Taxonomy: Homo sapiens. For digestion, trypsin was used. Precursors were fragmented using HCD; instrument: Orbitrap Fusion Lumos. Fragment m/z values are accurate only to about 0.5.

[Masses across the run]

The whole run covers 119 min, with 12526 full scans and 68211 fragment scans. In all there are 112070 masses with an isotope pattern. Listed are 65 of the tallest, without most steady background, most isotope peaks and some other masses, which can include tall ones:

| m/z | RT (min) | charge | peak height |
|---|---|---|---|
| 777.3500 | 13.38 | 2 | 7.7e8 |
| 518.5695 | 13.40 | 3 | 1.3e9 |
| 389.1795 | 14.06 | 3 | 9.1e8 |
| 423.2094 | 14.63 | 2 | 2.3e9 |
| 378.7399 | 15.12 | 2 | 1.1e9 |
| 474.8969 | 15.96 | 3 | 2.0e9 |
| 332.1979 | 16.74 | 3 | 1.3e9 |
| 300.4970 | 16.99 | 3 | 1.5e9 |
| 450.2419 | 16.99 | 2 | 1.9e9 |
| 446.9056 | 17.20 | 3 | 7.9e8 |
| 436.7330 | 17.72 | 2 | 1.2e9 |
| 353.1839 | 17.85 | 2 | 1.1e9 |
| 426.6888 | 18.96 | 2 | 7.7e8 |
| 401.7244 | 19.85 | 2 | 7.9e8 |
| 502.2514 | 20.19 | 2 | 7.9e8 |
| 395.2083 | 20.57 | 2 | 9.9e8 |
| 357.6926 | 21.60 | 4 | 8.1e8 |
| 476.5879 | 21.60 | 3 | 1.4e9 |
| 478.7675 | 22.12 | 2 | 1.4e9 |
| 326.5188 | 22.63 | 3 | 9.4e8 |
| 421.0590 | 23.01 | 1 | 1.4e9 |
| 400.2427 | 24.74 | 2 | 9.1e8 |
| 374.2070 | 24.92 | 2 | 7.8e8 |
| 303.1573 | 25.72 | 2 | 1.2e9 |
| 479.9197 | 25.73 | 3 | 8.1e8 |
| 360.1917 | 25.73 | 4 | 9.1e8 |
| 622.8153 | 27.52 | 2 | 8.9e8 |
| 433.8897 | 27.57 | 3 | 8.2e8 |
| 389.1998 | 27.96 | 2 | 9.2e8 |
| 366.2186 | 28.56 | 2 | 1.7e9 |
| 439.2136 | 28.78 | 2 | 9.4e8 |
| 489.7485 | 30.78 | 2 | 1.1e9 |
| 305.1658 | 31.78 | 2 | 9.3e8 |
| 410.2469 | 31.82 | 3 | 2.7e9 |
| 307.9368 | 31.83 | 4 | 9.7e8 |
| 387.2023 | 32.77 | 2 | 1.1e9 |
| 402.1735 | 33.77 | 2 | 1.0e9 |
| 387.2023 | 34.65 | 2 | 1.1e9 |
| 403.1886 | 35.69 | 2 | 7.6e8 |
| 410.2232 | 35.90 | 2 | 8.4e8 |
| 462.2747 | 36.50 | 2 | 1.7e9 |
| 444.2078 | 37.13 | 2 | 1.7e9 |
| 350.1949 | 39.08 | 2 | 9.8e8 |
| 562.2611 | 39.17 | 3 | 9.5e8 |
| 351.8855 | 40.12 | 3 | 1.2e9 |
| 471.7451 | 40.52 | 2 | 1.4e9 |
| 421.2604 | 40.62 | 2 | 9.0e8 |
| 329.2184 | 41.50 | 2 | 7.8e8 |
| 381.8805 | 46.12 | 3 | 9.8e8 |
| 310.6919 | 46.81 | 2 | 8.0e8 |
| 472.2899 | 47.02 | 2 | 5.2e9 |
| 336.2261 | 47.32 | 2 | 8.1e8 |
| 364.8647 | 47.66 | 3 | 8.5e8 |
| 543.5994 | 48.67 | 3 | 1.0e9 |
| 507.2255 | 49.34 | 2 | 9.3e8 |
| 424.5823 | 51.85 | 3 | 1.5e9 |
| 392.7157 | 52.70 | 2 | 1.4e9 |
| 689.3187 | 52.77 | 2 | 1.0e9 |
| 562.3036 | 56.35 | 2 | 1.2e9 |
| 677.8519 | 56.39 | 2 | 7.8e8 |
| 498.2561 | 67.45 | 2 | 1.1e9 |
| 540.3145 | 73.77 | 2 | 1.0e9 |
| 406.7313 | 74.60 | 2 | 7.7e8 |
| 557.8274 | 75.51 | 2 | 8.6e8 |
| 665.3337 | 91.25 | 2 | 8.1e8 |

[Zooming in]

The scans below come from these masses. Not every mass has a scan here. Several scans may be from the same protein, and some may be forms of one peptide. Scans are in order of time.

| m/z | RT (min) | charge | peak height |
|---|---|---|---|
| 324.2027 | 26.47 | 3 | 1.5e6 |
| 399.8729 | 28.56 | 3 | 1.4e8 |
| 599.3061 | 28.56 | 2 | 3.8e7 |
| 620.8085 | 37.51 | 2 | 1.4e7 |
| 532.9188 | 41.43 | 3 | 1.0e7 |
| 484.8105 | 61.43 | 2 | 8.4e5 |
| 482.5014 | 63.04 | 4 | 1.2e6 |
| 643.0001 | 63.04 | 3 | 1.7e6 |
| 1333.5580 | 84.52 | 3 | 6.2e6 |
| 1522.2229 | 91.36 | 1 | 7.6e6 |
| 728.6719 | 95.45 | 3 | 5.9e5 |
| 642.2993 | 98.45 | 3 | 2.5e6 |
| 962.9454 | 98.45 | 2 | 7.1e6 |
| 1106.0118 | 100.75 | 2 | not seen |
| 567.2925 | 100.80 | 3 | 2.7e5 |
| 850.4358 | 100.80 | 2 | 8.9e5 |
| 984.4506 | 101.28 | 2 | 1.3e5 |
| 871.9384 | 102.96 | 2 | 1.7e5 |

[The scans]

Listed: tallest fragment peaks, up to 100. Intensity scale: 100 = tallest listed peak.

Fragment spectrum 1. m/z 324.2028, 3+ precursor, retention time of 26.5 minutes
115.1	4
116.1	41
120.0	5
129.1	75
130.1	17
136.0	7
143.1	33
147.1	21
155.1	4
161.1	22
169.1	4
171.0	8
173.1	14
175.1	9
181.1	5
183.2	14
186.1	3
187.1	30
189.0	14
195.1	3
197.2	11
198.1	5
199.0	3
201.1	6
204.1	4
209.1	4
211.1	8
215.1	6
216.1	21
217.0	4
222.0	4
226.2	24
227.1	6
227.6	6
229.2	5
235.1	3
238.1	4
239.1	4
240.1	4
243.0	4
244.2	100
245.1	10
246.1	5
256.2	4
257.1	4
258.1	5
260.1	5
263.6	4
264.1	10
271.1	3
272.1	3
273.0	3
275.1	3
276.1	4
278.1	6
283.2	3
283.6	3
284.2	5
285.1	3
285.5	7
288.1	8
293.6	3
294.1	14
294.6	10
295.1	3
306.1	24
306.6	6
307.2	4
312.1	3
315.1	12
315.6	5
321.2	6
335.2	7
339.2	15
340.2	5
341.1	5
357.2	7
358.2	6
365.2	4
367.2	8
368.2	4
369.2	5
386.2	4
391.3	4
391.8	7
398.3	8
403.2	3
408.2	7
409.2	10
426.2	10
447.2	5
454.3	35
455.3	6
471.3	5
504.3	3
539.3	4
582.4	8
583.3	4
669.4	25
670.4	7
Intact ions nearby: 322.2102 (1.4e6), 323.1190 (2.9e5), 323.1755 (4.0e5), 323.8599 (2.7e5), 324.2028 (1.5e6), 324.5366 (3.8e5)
Fragment matches: 147.1 is y1 +K | 244.2 is y2 +P | 357.2 is y3 +I | 454.3 is y4 +P | 582.4 is y5 +K | 669.4 is y6 +S | 189.0 is b2 +ST | 129.1 is y1-H2O | 226.2 is y2-H2O | 339.2 is y3-H2O | 161.1 is a2 | 455.3 is y4 isotope | 583.3 is y5 isotope | 670.4 is y6 isotope
Peptide: STLSKPIPK [0.99]
From: Histone-lysine N-methyltransferase SETD2 (SETD2, Q9BYW2)

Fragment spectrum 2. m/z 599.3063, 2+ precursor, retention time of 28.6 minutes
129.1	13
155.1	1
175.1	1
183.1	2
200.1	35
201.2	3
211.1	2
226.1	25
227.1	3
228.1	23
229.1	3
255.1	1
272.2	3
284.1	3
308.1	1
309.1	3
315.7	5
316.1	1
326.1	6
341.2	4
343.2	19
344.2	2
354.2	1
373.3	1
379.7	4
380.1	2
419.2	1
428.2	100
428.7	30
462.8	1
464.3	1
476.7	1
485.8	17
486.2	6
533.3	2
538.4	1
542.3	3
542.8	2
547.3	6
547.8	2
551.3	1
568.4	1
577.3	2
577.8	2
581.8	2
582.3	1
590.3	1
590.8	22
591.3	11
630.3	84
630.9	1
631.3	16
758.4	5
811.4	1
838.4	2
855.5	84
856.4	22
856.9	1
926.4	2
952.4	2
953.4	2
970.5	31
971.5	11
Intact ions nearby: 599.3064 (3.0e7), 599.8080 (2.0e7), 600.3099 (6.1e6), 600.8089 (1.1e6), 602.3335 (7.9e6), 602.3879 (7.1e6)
Fragment matches: 175.1 is y1 +R | 272.2 is y2 +P | 373.3 is y3 +T | 533.3 is y4 +C(+57.02) | 630.3 is y5 +P | 315.7 is y5++ | 758.4 is y6 +K | 379.7 is y6++ | 855.5 is y7 +P | 428.2 is y7++ | 970.5 is y8 +D | 485.8 is y8++ | 542.3 is y9++ +I | 228.1 is b2 +NI | 343.2 is b3 +D | 568.4 is b5 +PK | 838.4 is y7-NH3 | 952.4 is y8-H2O | 211.1 is b2-NH3 | 326.1 is b3-NH3 | 200.1 is a2 | 856.4 is y7 isotope | 971.5 is y8 isotope
Peptide: NIDPKPC(+57.02)TPR [0.99]
From: DAZ-associated protein 1 (DAZAP1, Q96EP5)

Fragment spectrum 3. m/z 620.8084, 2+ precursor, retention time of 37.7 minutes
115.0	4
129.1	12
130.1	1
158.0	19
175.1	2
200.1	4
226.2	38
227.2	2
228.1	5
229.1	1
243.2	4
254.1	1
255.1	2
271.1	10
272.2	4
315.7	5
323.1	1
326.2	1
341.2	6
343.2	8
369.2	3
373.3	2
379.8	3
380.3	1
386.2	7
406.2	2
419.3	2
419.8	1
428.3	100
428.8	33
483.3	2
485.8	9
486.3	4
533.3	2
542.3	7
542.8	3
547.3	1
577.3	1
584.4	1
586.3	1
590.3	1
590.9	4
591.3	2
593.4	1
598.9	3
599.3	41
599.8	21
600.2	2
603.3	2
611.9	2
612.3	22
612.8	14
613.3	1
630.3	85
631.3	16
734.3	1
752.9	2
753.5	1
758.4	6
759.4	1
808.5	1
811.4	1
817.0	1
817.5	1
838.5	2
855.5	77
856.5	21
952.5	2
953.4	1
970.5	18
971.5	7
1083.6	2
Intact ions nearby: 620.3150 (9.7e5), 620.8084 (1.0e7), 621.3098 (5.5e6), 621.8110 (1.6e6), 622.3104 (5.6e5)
Against scan 2, the neutral mass is about 43.00 Da heavier. The peaks in common include scan 2's y5++, y6, y6++, y7, y7++, y8, y8++ and y9++. Shifted by that mass: scan 2's b2 to 271.1, b3 to 386.2.
Fragment matches: 272.2 is y2 +PR | 630.3 is y5 +PC(+57.02)T | 315.7 is y5++ | 758.4 is y6 +K | 379.8 is y6++ | 855.5 is y7 +P | 428.3 is y7++ | 970.5 is y8 +D | 485.8 is y8++ | 542.3 is y9++ +I | 158.0 is b1 +(+43.01)-N | 271.1 is b2 +I | 386.2 is b3 +D | 369.2 is b3-NH3 | 243.2 is a2 | 611.9 is precursor-H2O++ | 631.3 is y5 isotope | 759.4 is y6 isotope | 856.5 is y7 isotope | 971.5 is y8 isotope
Peptide: (+43.01)-NIDPKPC(+57.02)TPR [0.90]
From: DAZ-associated protein 1 (DAZAP1, Q96EP5)

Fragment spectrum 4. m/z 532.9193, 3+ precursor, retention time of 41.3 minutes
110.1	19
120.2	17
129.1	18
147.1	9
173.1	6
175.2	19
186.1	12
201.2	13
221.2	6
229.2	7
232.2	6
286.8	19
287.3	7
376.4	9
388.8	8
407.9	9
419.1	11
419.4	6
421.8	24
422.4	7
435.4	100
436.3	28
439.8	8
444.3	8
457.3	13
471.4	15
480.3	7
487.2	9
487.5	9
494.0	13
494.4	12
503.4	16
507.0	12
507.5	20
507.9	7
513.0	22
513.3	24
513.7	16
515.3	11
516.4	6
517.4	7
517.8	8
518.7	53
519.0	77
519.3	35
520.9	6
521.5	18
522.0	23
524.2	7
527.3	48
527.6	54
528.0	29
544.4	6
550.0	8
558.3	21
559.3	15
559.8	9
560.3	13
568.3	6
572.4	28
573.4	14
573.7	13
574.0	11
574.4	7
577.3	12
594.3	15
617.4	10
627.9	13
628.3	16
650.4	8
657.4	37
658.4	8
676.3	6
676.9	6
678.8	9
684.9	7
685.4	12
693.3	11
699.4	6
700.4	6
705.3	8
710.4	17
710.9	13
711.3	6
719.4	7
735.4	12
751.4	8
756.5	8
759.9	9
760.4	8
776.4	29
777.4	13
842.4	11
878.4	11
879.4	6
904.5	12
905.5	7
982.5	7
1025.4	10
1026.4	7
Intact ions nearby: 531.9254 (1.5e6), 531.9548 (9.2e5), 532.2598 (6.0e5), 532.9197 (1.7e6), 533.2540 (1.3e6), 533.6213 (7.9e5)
Fragment matches: 175.2 is y1 +R | 435.4 is y3 +PY | 572.4 is y4 +H | 719.4 is y5 +F | 776.4 is y6 +G | 388.8 is y6++ | 904.5 is y7 +Q | 627.9 is y10++ +HNV | 684.9 is y11++ +N | 229.2 is b2 +(+43.01)-GQ | 480.3 is b4 +NH | 594.3 is b5 +N | 693.3 is b6 +V | 878.4 is b8 +QG | 439.8 is b8++ | 1025.4 is b9 +F | 513.3 is b9++ | 577.3 is b5-NH3 | 201.2 is a2 | 527.3 is precursor-H2O+++ | 110.1 is H immonium | 120.2 is F immonium | 436.3 is y3 isotope | 573.4 is y4 isotope | 777.4 is y6 isotope | 879.4 is b8 isotope | 905.5 is y7 isotope | 1026.4 is b9 isotope
Peptide: (+43.01)-GQNHNVQGFHPYR [0.80]
From: DAZ-associated protein 1 (DAZAP1, Q96EP5), if the peptide is right

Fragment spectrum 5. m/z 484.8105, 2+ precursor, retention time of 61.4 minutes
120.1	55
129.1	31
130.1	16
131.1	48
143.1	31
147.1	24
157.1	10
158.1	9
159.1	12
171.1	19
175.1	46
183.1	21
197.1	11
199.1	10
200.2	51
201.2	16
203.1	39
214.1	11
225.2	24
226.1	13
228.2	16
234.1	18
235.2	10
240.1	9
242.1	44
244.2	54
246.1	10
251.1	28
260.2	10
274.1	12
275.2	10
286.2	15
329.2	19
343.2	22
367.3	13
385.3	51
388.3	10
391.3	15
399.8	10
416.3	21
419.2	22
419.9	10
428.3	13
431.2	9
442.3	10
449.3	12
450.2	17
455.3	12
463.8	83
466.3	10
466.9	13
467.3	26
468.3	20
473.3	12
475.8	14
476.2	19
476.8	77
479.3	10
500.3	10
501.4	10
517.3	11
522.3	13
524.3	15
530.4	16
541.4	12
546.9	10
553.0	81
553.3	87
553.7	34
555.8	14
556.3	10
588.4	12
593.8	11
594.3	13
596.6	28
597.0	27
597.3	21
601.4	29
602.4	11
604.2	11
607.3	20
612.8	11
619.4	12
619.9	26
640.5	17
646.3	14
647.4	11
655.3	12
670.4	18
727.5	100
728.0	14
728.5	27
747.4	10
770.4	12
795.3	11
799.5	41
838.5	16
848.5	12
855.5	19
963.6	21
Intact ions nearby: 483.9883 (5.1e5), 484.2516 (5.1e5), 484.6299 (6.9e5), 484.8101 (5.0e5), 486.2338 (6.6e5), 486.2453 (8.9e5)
Fragment matches: 147.1 is y1 +K | 244.2 is y2 +P | 343.2 is y3 +V | 442.3 is y4 +V | 541.4 is y5 +V | 640.5 is y6 +V | 727.5 is y7 +S | 855.5 is y8 +Q | 242.1 is b2 +LQ | 329.2 is b3 +S | 428.3 is b4 +V | 129.1 is y1-H2O | 225.2 is b2-NH3 | 214.1 is a2 | 475.8 is precursor-H2O++
Peptide: LQSVVVVPK [0.99]
From: Histone-lysine N-methyltransferase SETD2 (SETD2, Q9BYW2)

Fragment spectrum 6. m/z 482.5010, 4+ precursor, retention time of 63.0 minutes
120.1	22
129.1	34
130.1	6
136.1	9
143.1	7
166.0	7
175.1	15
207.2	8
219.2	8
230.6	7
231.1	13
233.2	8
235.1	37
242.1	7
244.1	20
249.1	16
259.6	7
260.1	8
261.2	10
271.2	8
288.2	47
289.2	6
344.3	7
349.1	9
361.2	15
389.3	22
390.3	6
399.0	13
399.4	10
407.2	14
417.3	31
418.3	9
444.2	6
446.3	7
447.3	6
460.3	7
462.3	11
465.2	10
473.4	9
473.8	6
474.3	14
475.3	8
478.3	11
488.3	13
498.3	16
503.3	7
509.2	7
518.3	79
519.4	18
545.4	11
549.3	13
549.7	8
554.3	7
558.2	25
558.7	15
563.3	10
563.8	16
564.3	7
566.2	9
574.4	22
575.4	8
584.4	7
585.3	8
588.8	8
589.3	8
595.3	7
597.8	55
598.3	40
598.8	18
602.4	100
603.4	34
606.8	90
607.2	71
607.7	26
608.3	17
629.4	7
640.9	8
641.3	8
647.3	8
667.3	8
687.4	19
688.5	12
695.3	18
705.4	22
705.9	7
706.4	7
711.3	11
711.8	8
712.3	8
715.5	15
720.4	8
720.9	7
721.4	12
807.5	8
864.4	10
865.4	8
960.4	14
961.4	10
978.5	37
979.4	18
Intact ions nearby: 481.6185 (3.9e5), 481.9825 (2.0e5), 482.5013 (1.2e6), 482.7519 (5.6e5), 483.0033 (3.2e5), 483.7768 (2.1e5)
Fragment matches: 175.1 is y1 +R | 288.2 is y2 +L | 417.3 is y3 +E | 518.3 is y4 +T | 259.6 is y4++ | 647.3 is y5 +E | 864.4 is y7 +C(+57.02)G | 978.5 is y8 +N | 558.2 is y9++ +H | 606.8 is y10++ +P | 720.4 is y13++ +GGI | 242.1 is b2 +KI | 389.3 is b3 +F | 488.3 is b4 +V | 545.4 is b5 +G | 602.4 is b6 +G | 715.5 is b7 +I | 640.9 is b12++ | 705.4 is b13++ +E | 271.2 is y2-NH3 | 629.4 is y5-H2O | 597.8 is y10-H2O++ | 584.4 is b6-H2O | 361.2 is a3 | 460.3 is a4 | 574.4 is a6 | 585.3 is b6-NH3 or b16+++ | 478.3 is precursor-H2O++++ | 120.1 is F immonium | 390.3 is b3 isotope | 418.3 is y3 isotope | 519.4 is y4 isotope | 603.4 is b6 isotope | 979.4 is y8 isotope
Peptide: KIFVGGIPHNC(+57.02)GETELR [0.99]
From: DAZ-associated protein 1 (DAZAP1, Q96EP5)

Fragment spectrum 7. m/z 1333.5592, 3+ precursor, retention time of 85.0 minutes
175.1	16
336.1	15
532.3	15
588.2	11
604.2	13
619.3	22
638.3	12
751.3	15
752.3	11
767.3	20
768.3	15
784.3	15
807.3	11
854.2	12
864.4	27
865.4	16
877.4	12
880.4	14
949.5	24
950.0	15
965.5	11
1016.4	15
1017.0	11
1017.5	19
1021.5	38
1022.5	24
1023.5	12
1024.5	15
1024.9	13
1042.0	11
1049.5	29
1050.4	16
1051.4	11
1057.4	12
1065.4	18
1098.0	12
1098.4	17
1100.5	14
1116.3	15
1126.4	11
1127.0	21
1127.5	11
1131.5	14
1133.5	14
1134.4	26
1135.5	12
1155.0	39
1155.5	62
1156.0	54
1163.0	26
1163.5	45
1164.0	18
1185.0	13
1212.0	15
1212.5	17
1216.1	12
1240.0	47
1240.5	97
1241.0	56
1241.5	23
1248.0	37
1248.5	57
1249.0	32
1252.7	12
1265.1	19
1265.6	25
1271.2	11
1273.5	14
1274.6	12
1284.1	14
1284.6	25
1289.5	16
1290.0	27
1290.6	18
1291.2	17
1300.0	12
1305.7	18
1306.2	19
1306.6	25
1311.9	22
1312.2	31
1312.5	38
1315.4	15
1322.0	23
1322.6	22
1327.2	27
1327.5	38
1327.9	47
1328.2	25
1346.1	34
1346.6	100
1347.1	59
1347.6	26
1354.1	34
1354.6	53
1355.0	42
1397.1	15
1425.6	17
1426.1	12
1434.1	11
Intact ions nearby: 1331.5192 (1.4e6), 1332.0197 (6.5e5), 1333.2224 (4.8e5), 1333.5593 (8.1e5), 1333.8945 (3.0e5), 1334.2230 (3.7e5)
Fragment matches: no ion series assigned
Peptide: no confident match

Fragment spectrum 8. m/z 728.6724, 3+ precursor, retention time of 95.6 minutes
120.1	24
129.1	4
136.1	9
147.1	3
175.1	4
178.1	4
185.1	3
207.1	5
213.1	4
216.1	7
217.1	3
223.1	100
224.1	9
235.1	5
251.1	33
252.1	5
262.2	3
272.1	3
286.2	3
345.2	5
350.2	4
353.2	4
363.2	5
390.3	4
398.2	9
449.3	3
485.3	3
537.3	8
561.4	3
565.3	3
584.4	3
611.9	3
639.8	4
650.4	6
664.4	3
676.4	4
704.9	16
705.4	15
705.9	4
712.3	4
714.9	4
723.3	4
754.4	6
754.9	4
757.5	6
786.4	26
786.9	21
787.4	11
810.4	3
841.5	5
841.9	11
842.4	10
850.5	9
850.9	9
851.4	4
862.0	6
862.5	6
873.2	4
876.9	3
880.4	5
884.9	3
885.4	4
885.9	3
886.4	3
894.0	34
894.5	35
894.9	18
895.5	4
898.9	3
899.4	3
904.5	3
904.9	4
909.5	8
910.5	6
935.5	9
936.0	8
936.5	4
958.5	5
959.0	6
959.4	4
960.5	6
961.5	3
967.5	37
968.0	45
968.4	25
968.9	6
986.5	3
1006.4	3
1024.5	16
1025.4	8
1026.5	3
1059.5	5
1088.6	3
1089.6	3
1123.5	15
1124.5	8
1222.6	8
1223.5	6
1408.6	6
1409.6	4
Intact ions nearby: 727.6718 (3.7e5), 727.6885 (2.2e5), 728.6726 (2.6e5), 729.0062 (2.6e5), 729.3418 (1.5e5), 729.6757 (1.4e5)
Fragment matches: 147.1 is y1 +K | 262.2 is y2 +D | 390.3 is y3 +K | 537.3 is y4 +M(+15.99) | 650.4 is y5 +I | 909.5 is y7 +C(+57.02)V | 1024.5 is y8 +D | 1123.5 is y9 +V | 1222.6 is y10 +V | 611.9 is y10++ | 676.4 is y11++ +E | 1408.6 is y12 +G | 704.9 is y12++ | 786.4 is y13++ +Y | 850.5 is y14++ +Q | 894.0 is y15++ +S | 968.0 is y16++ +F | 251.1 is b2 +SY | 398.2 is b3 +F | 485.3 is b4 +S | 129.1 is y1-H2O | 223.1 is a2 | 120.1 is F immonium | 136.1 is Y immonium | 910.5 is y7 isotope | 1025.4 is y8 isotope | 1124.5 is y9 isotope | 1223.5 is y10 isotope | 1409.6 is y12 isotope
Peptide: SYFSQYGEVVDC(+57.02)VIM(+15.99)KDK [0.99]
From: DAZ-associated protein 1 (DAZAP1, Q96EP5)

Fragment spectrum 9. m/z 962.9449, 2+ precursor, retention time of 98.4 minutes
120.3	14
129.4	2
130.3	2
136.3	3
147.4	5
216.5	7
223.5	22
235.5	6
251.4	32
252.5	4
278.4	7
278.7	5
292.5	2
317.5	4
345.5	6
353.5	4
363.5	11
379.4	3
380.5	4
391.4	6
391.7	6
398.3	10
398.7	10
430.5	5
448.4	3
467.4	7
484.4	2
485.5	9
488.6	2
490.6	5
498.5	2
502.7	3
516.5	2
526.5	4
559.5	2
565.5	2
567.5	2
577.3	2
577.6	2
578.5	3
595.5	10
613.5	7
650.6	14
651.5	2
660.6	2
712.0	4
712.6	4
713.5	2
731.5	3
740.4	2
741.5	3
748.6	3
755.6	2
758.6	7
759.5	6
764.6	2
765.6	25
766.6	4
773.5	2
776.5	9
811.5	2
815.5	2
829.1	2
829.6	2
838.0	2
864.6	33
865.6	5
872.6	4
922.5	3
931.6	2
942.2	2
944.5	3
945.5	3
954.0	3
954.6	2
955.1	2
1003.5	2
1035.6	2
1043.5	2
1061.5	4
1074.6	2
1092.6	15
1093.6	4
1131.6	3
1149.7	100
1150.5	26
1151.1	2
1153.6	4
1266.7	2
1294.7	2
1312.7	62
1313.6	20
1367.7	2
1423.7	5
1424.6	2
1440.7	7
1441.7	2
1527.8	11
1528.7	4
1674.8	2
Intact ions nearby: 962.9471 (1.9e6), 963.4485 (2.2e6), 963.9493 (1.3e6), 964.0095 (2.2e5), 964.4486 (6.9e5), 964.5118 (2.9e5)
Compared with scan 8, the neutral mass is about 259.12 Da lighter. The peaks in common include that scan's b2, b3, b4 and y1. Moved by the same mass: that scan's y4 to 278.4 (y2 here), y5 to 391.4 (y3 here), y7 to 650.6 (y5 here), y8 to 765.6 (y6 here), y9 to 864.6 (y7 here).
Fragment matches: 147.4 is y1 +K | 278.4 is y2 +M | 391.4 is y3 +I | 490.6 is y4 +V | 650.6 is y5 +C(+57.02) | 765.6 is y6 +D | 864.6 is y7 +V | 1092.6 is y9 +EV | 1149.7 is y10 +G | 1312.7 is y11 +Y | 1527.8 is y13 +SQ | 838.0 is y14++ +F | 251.4 is b2 +SY | 398.3 is b3 +F | 485.5 is b4 +S | 613.5 is b5 +Q | 776.5 is b6 +Y | 1061.5 is b9 +GEV | 1131.6 is y10-H2O | 380.5 is b3-H2O | 467.4 is b4-H2O | 595.5 is b5-H2O | 758.6 is b6-H2O | 815.5 is b7-H2O | 944.5 is b8-H2O | 1043.5 is b9-H2O | 223.5 is a2 | 120.3 is F immonium | 136.3 is Y immonium | 651.5 is y5 isotope | 766.6 is y6 isotope | 865.6 is y7 isotope | 1093.6 is y9 isotope | 1150.5 is y10 isotope | 1313.6 is y11 isotope | 1528.7 is y13 isotope
Peptide: SYFSQYGEVVDC(+57.02)VIMK [0.99]
From: DAZ-associated protein 1 (DAZAP1, Q96EP5)

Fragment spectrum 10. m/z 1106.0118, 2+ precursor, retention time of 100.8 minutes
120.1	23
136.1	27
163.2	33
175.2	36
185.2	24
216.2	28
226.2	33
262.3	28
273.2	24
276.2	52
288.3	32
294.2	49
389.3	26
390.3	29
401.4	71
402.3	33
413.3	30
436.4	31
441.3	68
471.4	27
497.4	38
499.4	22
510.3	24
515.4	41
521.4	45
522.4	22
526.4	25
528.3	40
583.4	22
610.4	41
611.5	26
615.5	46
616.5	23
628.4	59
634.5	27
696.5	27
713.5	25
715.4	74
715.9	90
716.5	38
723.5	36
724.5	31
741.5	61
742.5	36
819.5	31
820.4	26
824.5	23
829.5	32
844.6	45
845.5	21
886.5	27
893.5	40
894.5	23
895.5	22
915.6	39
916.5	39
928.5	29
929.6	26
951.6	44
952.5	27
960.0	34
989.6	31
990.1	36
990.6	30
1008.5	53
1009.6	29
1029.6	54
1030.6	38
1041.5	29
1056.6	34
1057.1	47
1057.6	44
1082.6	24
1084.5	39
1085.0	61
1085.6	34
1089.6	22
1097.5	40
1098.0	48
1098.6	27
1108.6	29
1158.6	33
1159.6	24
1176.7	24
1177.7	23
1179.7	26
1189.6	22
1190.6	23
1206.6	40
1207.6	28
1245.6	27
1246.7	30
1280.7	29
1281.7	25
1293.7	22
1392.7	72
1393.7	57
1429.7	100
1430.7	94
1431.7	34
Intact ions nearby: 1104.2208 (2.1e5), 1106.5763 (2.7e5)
Fragment matches: 262.3 is y2 +DK | 390.3 is y3 +K | 521.4 is y4 +M | 634.5 is y5 +I | 893.5 is y7 +C(+57.02)V | 1008.5 is y8 +D | 1206.6 is y10 +VV | 1392.7 is y12 +GE | 294.2 is b2 +(+43.01)-SY | 441.3 is b3 +F | 528.3 is b4 +S | 819.5 is b6 +QY | 276.2 is b2-H2O | 510.3 is b4-H2O | 413.3 is a3 | 120.1 is F immonium | 136.1 is Y immonium | 894.5 is y7 isotope | 1009.6 is y8 isotope | 1207.6 is y10 isotope | 1393.7 is y12 isotope
Peptide: (+43.01)-SYFSQYGEVVDC(+57.02)VIMKDK [0.90]
From: DAZ-associated protein 1 (DAZAP1, Q96EP5)

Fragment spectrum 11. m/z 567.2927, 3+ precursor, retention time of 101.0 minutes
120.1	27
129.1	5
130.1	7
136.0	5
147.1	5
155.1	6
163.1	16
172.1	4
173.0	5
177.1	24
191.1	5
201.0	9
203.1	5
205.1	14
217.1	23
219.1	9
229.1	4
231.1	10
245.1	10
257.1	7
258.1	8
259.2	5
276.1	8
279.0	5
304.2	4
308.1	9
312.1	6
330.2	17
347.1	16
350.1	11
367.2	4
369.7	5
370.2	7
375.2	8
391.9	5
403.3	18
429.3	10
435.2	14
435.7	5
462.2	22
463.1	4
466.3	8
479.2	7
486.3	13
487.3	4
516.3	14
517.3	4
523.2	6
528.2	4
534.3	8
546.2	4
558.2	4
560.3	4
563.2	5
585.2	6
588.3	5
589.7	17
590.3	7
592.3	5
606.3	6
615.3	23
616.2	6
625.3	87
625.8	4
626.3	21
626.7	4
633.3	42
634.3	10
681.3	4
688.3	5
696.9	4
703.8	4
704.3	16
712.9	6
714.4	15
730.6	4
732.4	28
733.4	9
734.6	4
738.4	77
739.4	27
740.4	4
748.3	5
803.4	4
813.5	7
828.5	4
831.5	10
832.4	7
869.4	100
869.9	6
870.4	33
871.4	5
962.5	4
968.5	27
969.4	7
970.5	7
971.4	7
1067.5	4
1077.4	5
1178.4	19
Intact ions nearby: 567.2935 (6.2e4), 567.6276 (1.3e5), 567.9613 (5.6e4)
Fragment matches: 147.1 is y1 +K | 276.1 is y2 +E | 347.1 is y3 +A | 462.2 is y4 +D | 625.3 is y5 +Y | 738.4 is y6 +I | 869.4 is y7 +M | 435.2 is y7++ | 968.5 is y8 +V | 1067.5 is y9 +V | 534.3 is y9++ | 205.1 is b2 +FG | 304.2 is b3 +V | 403.3 is b4 +V | 633.3 is b6 +TE | 732.4 is b7 +V | 831.5 is b8 +V | 962.5 is b9 +M | 712.9 is b13++ | 129.1 is y1-H2O | 258.1 is y2-H2O | 330.2 is y3-NH3 | 486.3 is b5-H2O | 615.3 is b6-H2O | 714.4 is b7-H2O | 177.1 is a2 | 120.1 is F immonium | 136.0 is Y immonium | 463.1 is y4 isotope | 487.3 is b5-H2O isotope | 616.2 is b6-H2O isotope | 634.3 is b6 isotope | 733.4 is b7 isotope | 739.4 is y6 isotope | 832.4 is b8 isotope | 969.4 is y8 isotope
Peptide: FGVVTEVVMIYDAEK [0.99]
From: DAZ-associated protein 1 (DAZAP1, Q96EP5)

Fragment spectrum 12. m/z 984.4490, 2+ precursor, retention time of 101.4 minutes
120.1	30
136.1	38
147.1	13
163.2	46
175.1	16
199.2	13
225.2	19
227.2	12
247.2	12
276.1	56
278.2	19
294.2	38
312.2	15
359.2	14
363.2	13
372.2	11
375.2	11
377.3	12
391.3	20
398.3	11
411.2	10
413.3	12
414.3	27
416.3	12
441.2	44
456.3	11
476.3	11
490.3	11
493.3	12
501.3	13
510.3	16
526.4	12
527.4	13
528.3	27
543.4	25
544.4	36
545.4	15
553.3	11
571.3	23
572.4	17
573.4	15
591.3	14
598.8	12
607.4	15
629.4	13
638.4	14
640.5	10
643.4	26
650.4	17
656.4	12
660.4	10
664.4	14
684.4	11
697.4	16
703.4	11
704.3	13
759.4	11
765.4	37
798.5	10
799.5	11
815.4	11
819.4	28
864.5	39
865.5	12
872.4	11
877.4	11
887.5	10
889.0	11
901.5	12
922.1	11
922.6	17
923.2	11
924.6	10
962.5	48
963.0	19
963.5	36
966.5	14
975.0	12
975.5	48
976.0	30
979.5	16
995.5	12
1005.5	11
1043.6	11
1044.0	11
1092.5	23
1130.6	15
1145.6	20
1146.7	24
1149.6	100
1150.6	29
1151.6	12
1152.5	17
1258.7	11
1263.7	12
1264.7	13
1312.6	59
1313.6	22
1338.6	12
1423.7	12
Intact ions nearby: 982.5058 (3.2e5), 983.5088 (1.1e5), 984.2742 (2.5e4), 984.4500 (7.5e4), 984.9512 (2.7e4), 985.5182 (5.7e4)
Compared with scan 9, this peptide measures about 43.01 Da heavier. The peaks in common include that scan's y3, y4, y5, y6, y7, y9, y10 and y11. Moved by the same mass: scan 9's b2 to 294.2, b3 to 441.2, b4 to 528.3, b5 to 656.4, b6 to 819.4.
Fragment matches: 147.1 is y1 +K | 278.2 is y2 +M | 391.3 is y3 +I | 490.3 is y4 +V | 650.4 is y5 +C(+57.02) | 765.4 is y6 +D | 864.5 is y7 +V | 963.5 is y8 +V | 1092.5 is y9 +E | 1149.6 is y10 +G | 1312.6 is y11 +Y | 294.2 is b2 +(+43.01)-SY | 441.2 is b3 +F | 528.3 is b4 +S | 656.4 is b5 +Q | 819.4 is b6 +Y | 1005.5 is b8 +GE | 1423.7 is y12-NH3 | 276.1 is b2-H2O | 510.3 is b4-H2O | 638.4 is b5-H2O | 413.3 is a3 | 975.5 is precursor-H2O++ | 120.1 is F immonium | 136.1 is Y immonium | 865.5 is y7 isotope | 1150.6 is y10 isotope | 1313.6 is y11 isotope
Peptide: (+43.01)-SYFSQYGEVVDC(+57.02)VIMK [0.90]
From: DAZ-associated protein 1 (DAZAP1, Q96EP5)

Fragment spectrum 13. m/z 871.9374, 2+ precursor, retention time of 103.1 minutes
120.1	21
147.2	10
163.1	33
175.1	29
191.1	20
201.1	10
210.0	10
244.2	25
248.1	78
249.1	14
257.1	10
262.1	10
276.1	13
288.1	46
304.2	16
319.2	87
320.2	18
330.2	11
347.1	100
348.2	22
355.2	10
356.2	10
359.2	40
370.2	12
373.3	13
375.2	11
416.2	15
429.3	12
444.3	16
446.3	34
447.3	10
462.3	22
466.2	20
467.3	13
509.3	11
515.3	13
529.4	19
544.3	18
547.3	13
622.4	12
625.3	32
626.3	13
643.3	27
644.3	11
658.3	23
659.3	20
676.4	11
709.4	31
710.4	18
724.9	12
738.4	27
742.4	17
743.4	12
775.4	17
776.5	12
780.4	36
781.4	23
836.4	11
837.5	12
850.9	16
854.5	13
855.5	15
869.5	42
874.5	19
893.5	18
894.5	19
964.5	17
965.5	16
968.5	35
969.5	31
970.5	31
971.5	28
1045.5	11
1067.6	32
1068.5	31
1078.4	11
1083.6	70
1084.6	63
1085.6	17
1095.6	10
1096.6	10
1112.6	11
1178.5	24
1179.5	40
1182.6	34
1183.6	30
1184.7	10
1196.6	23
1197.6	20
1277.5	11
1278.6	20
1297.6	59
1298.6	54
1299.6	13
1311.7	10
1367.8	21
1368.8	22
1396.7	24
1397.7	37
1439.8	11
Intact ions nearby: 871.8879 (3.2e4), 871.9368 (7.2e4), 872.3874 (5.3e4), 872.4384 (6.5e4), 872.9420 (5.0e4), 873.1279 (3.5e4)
Relative to scan 11, the neutral mass is about 43.00 Da heavier. Recurring here: scan 11's y1, y2, y4, y5, y6, y7, y8 and y9. Shifted by that mass: that scan's b2 to 248.1, b4 to 446.3, b6 to 676.4, b7 to 775.4, b8 to 874.5.
Fragment matches: 147.2 is y1 +K | 276.1 is y2 +E | 462.3 is y4 +DA | 625.3 is y5 +Y | 738.4 is y6 +I | 869.5 is y7 +M | 968.5 is y8 +V | 1067.6 is y9 +V | 1196.6 is y10 +E | 1297.6 is y11 +T | 191.1 is b1 +(+43.01)-F | 248.1 is b2 +G | 446.3 is b4 +VV | 547.3 is b5 +T | 676.4 is b6 +E | 775.4 is b7 +V | 874.5 is b8 +V | 444.3 is y4-H2O | 529.4 is b5-H2O | 658.3 is b6-H2O | 163.1 is a1 | 319.2 is a3 | 330.2 is y3-NH3 or b3-NH3 | 347.1 is b3 or y3 | 1396.7 is y12 or b12 | 120.1 is F immonium | 447.3 is b4 isotope | 626.3 is y5 isotope | 1197.6 is y10 isotope | 1298.6 is y11 isotope
Peptide: (+43.01)-FGVVTEVVMIYDAEK [0.85]
From: DAZ-associated protein 1 (DAZAP1, Q96EP5)

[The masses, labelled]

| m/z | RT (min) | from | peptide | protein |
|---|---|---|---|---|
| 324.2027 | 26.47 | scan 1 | STLSKPIPK | SETD2 |
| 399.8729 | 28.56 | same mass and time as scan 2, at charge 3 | NIDPKPC(+57.02)TPR | DAZAP1 |
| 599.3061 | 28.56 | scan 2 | NIDPKPC(+57.02)TPR | DAZAP1 |
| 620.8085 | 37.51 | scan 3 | (+43.01)-NIDPKPC(+57.02)TPR | DAZAP1 |
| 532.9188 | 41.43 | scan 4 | (+43.01)-GQNHNVQGFHPYR (uncertain) | DAZAP1, if the peptide is right |
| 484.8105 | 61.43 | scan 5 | LQSVVVVPK | SETD2 |
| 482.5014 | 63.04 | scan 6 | KIFVGGIPHNC(+57.02)GETELR | DAZAP1 |
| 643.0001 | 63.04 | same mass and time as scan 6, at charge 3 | KIFVGGIPHNC(+57.02)GETELR | DAZAP1 |
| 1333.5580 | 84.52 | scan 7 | unknown | - |
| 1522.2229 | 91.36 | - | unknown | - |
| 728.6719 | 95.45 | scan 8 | SYFSQYGEVVDC(+57.02)VIM(+15.99)KDK | DAZAP1 |
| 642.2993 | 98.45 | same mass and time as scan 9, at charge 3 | SYFSQYGEVVDC(+57.02)VIMK | DAZAP1 |
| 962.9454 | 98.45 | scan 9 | SYFSQYGEVVDC(+57.02)VIMK | DAZAP1 |
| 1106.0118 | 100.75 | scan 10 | (+43.01)-SYFSQYGEVVDC(+57.02)VIMKDK | DAZAP1 |
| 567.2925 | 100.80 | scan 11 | FGVVTEVVMIYDAEK | DAZAP1 |
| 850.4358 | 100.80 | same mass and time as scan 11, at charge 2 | FGVVTEVVMIYDAEK | DAZAP1 |
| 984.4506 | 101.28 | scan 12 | (+43.01)-SYFSQYGEVVDC(+57.02)VIMK | DAZAP1 |
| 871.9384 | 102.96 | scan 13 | (+43.01)-FGVVTEVVMIYDAEK | DAZAP1 |

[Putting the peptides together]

- Scans 1 and 5: 2 peptides of Histone-lysine N-methyltransferase SETD2 (SETD2, Q9BYW2). These scans cover residues 557-565 and 1066-1074 of its 2564 residues.
- Scans 2, 3, 6, 8, 9, 10, 11, 12 and 13: 5 peptides of DAZ-associated protein 1 (DAZAP1, Q96EP5). These scans cover residues 28-45, 79-88, 114-130 and 136-150 of its 407 residues. Scan 4 may belong here too.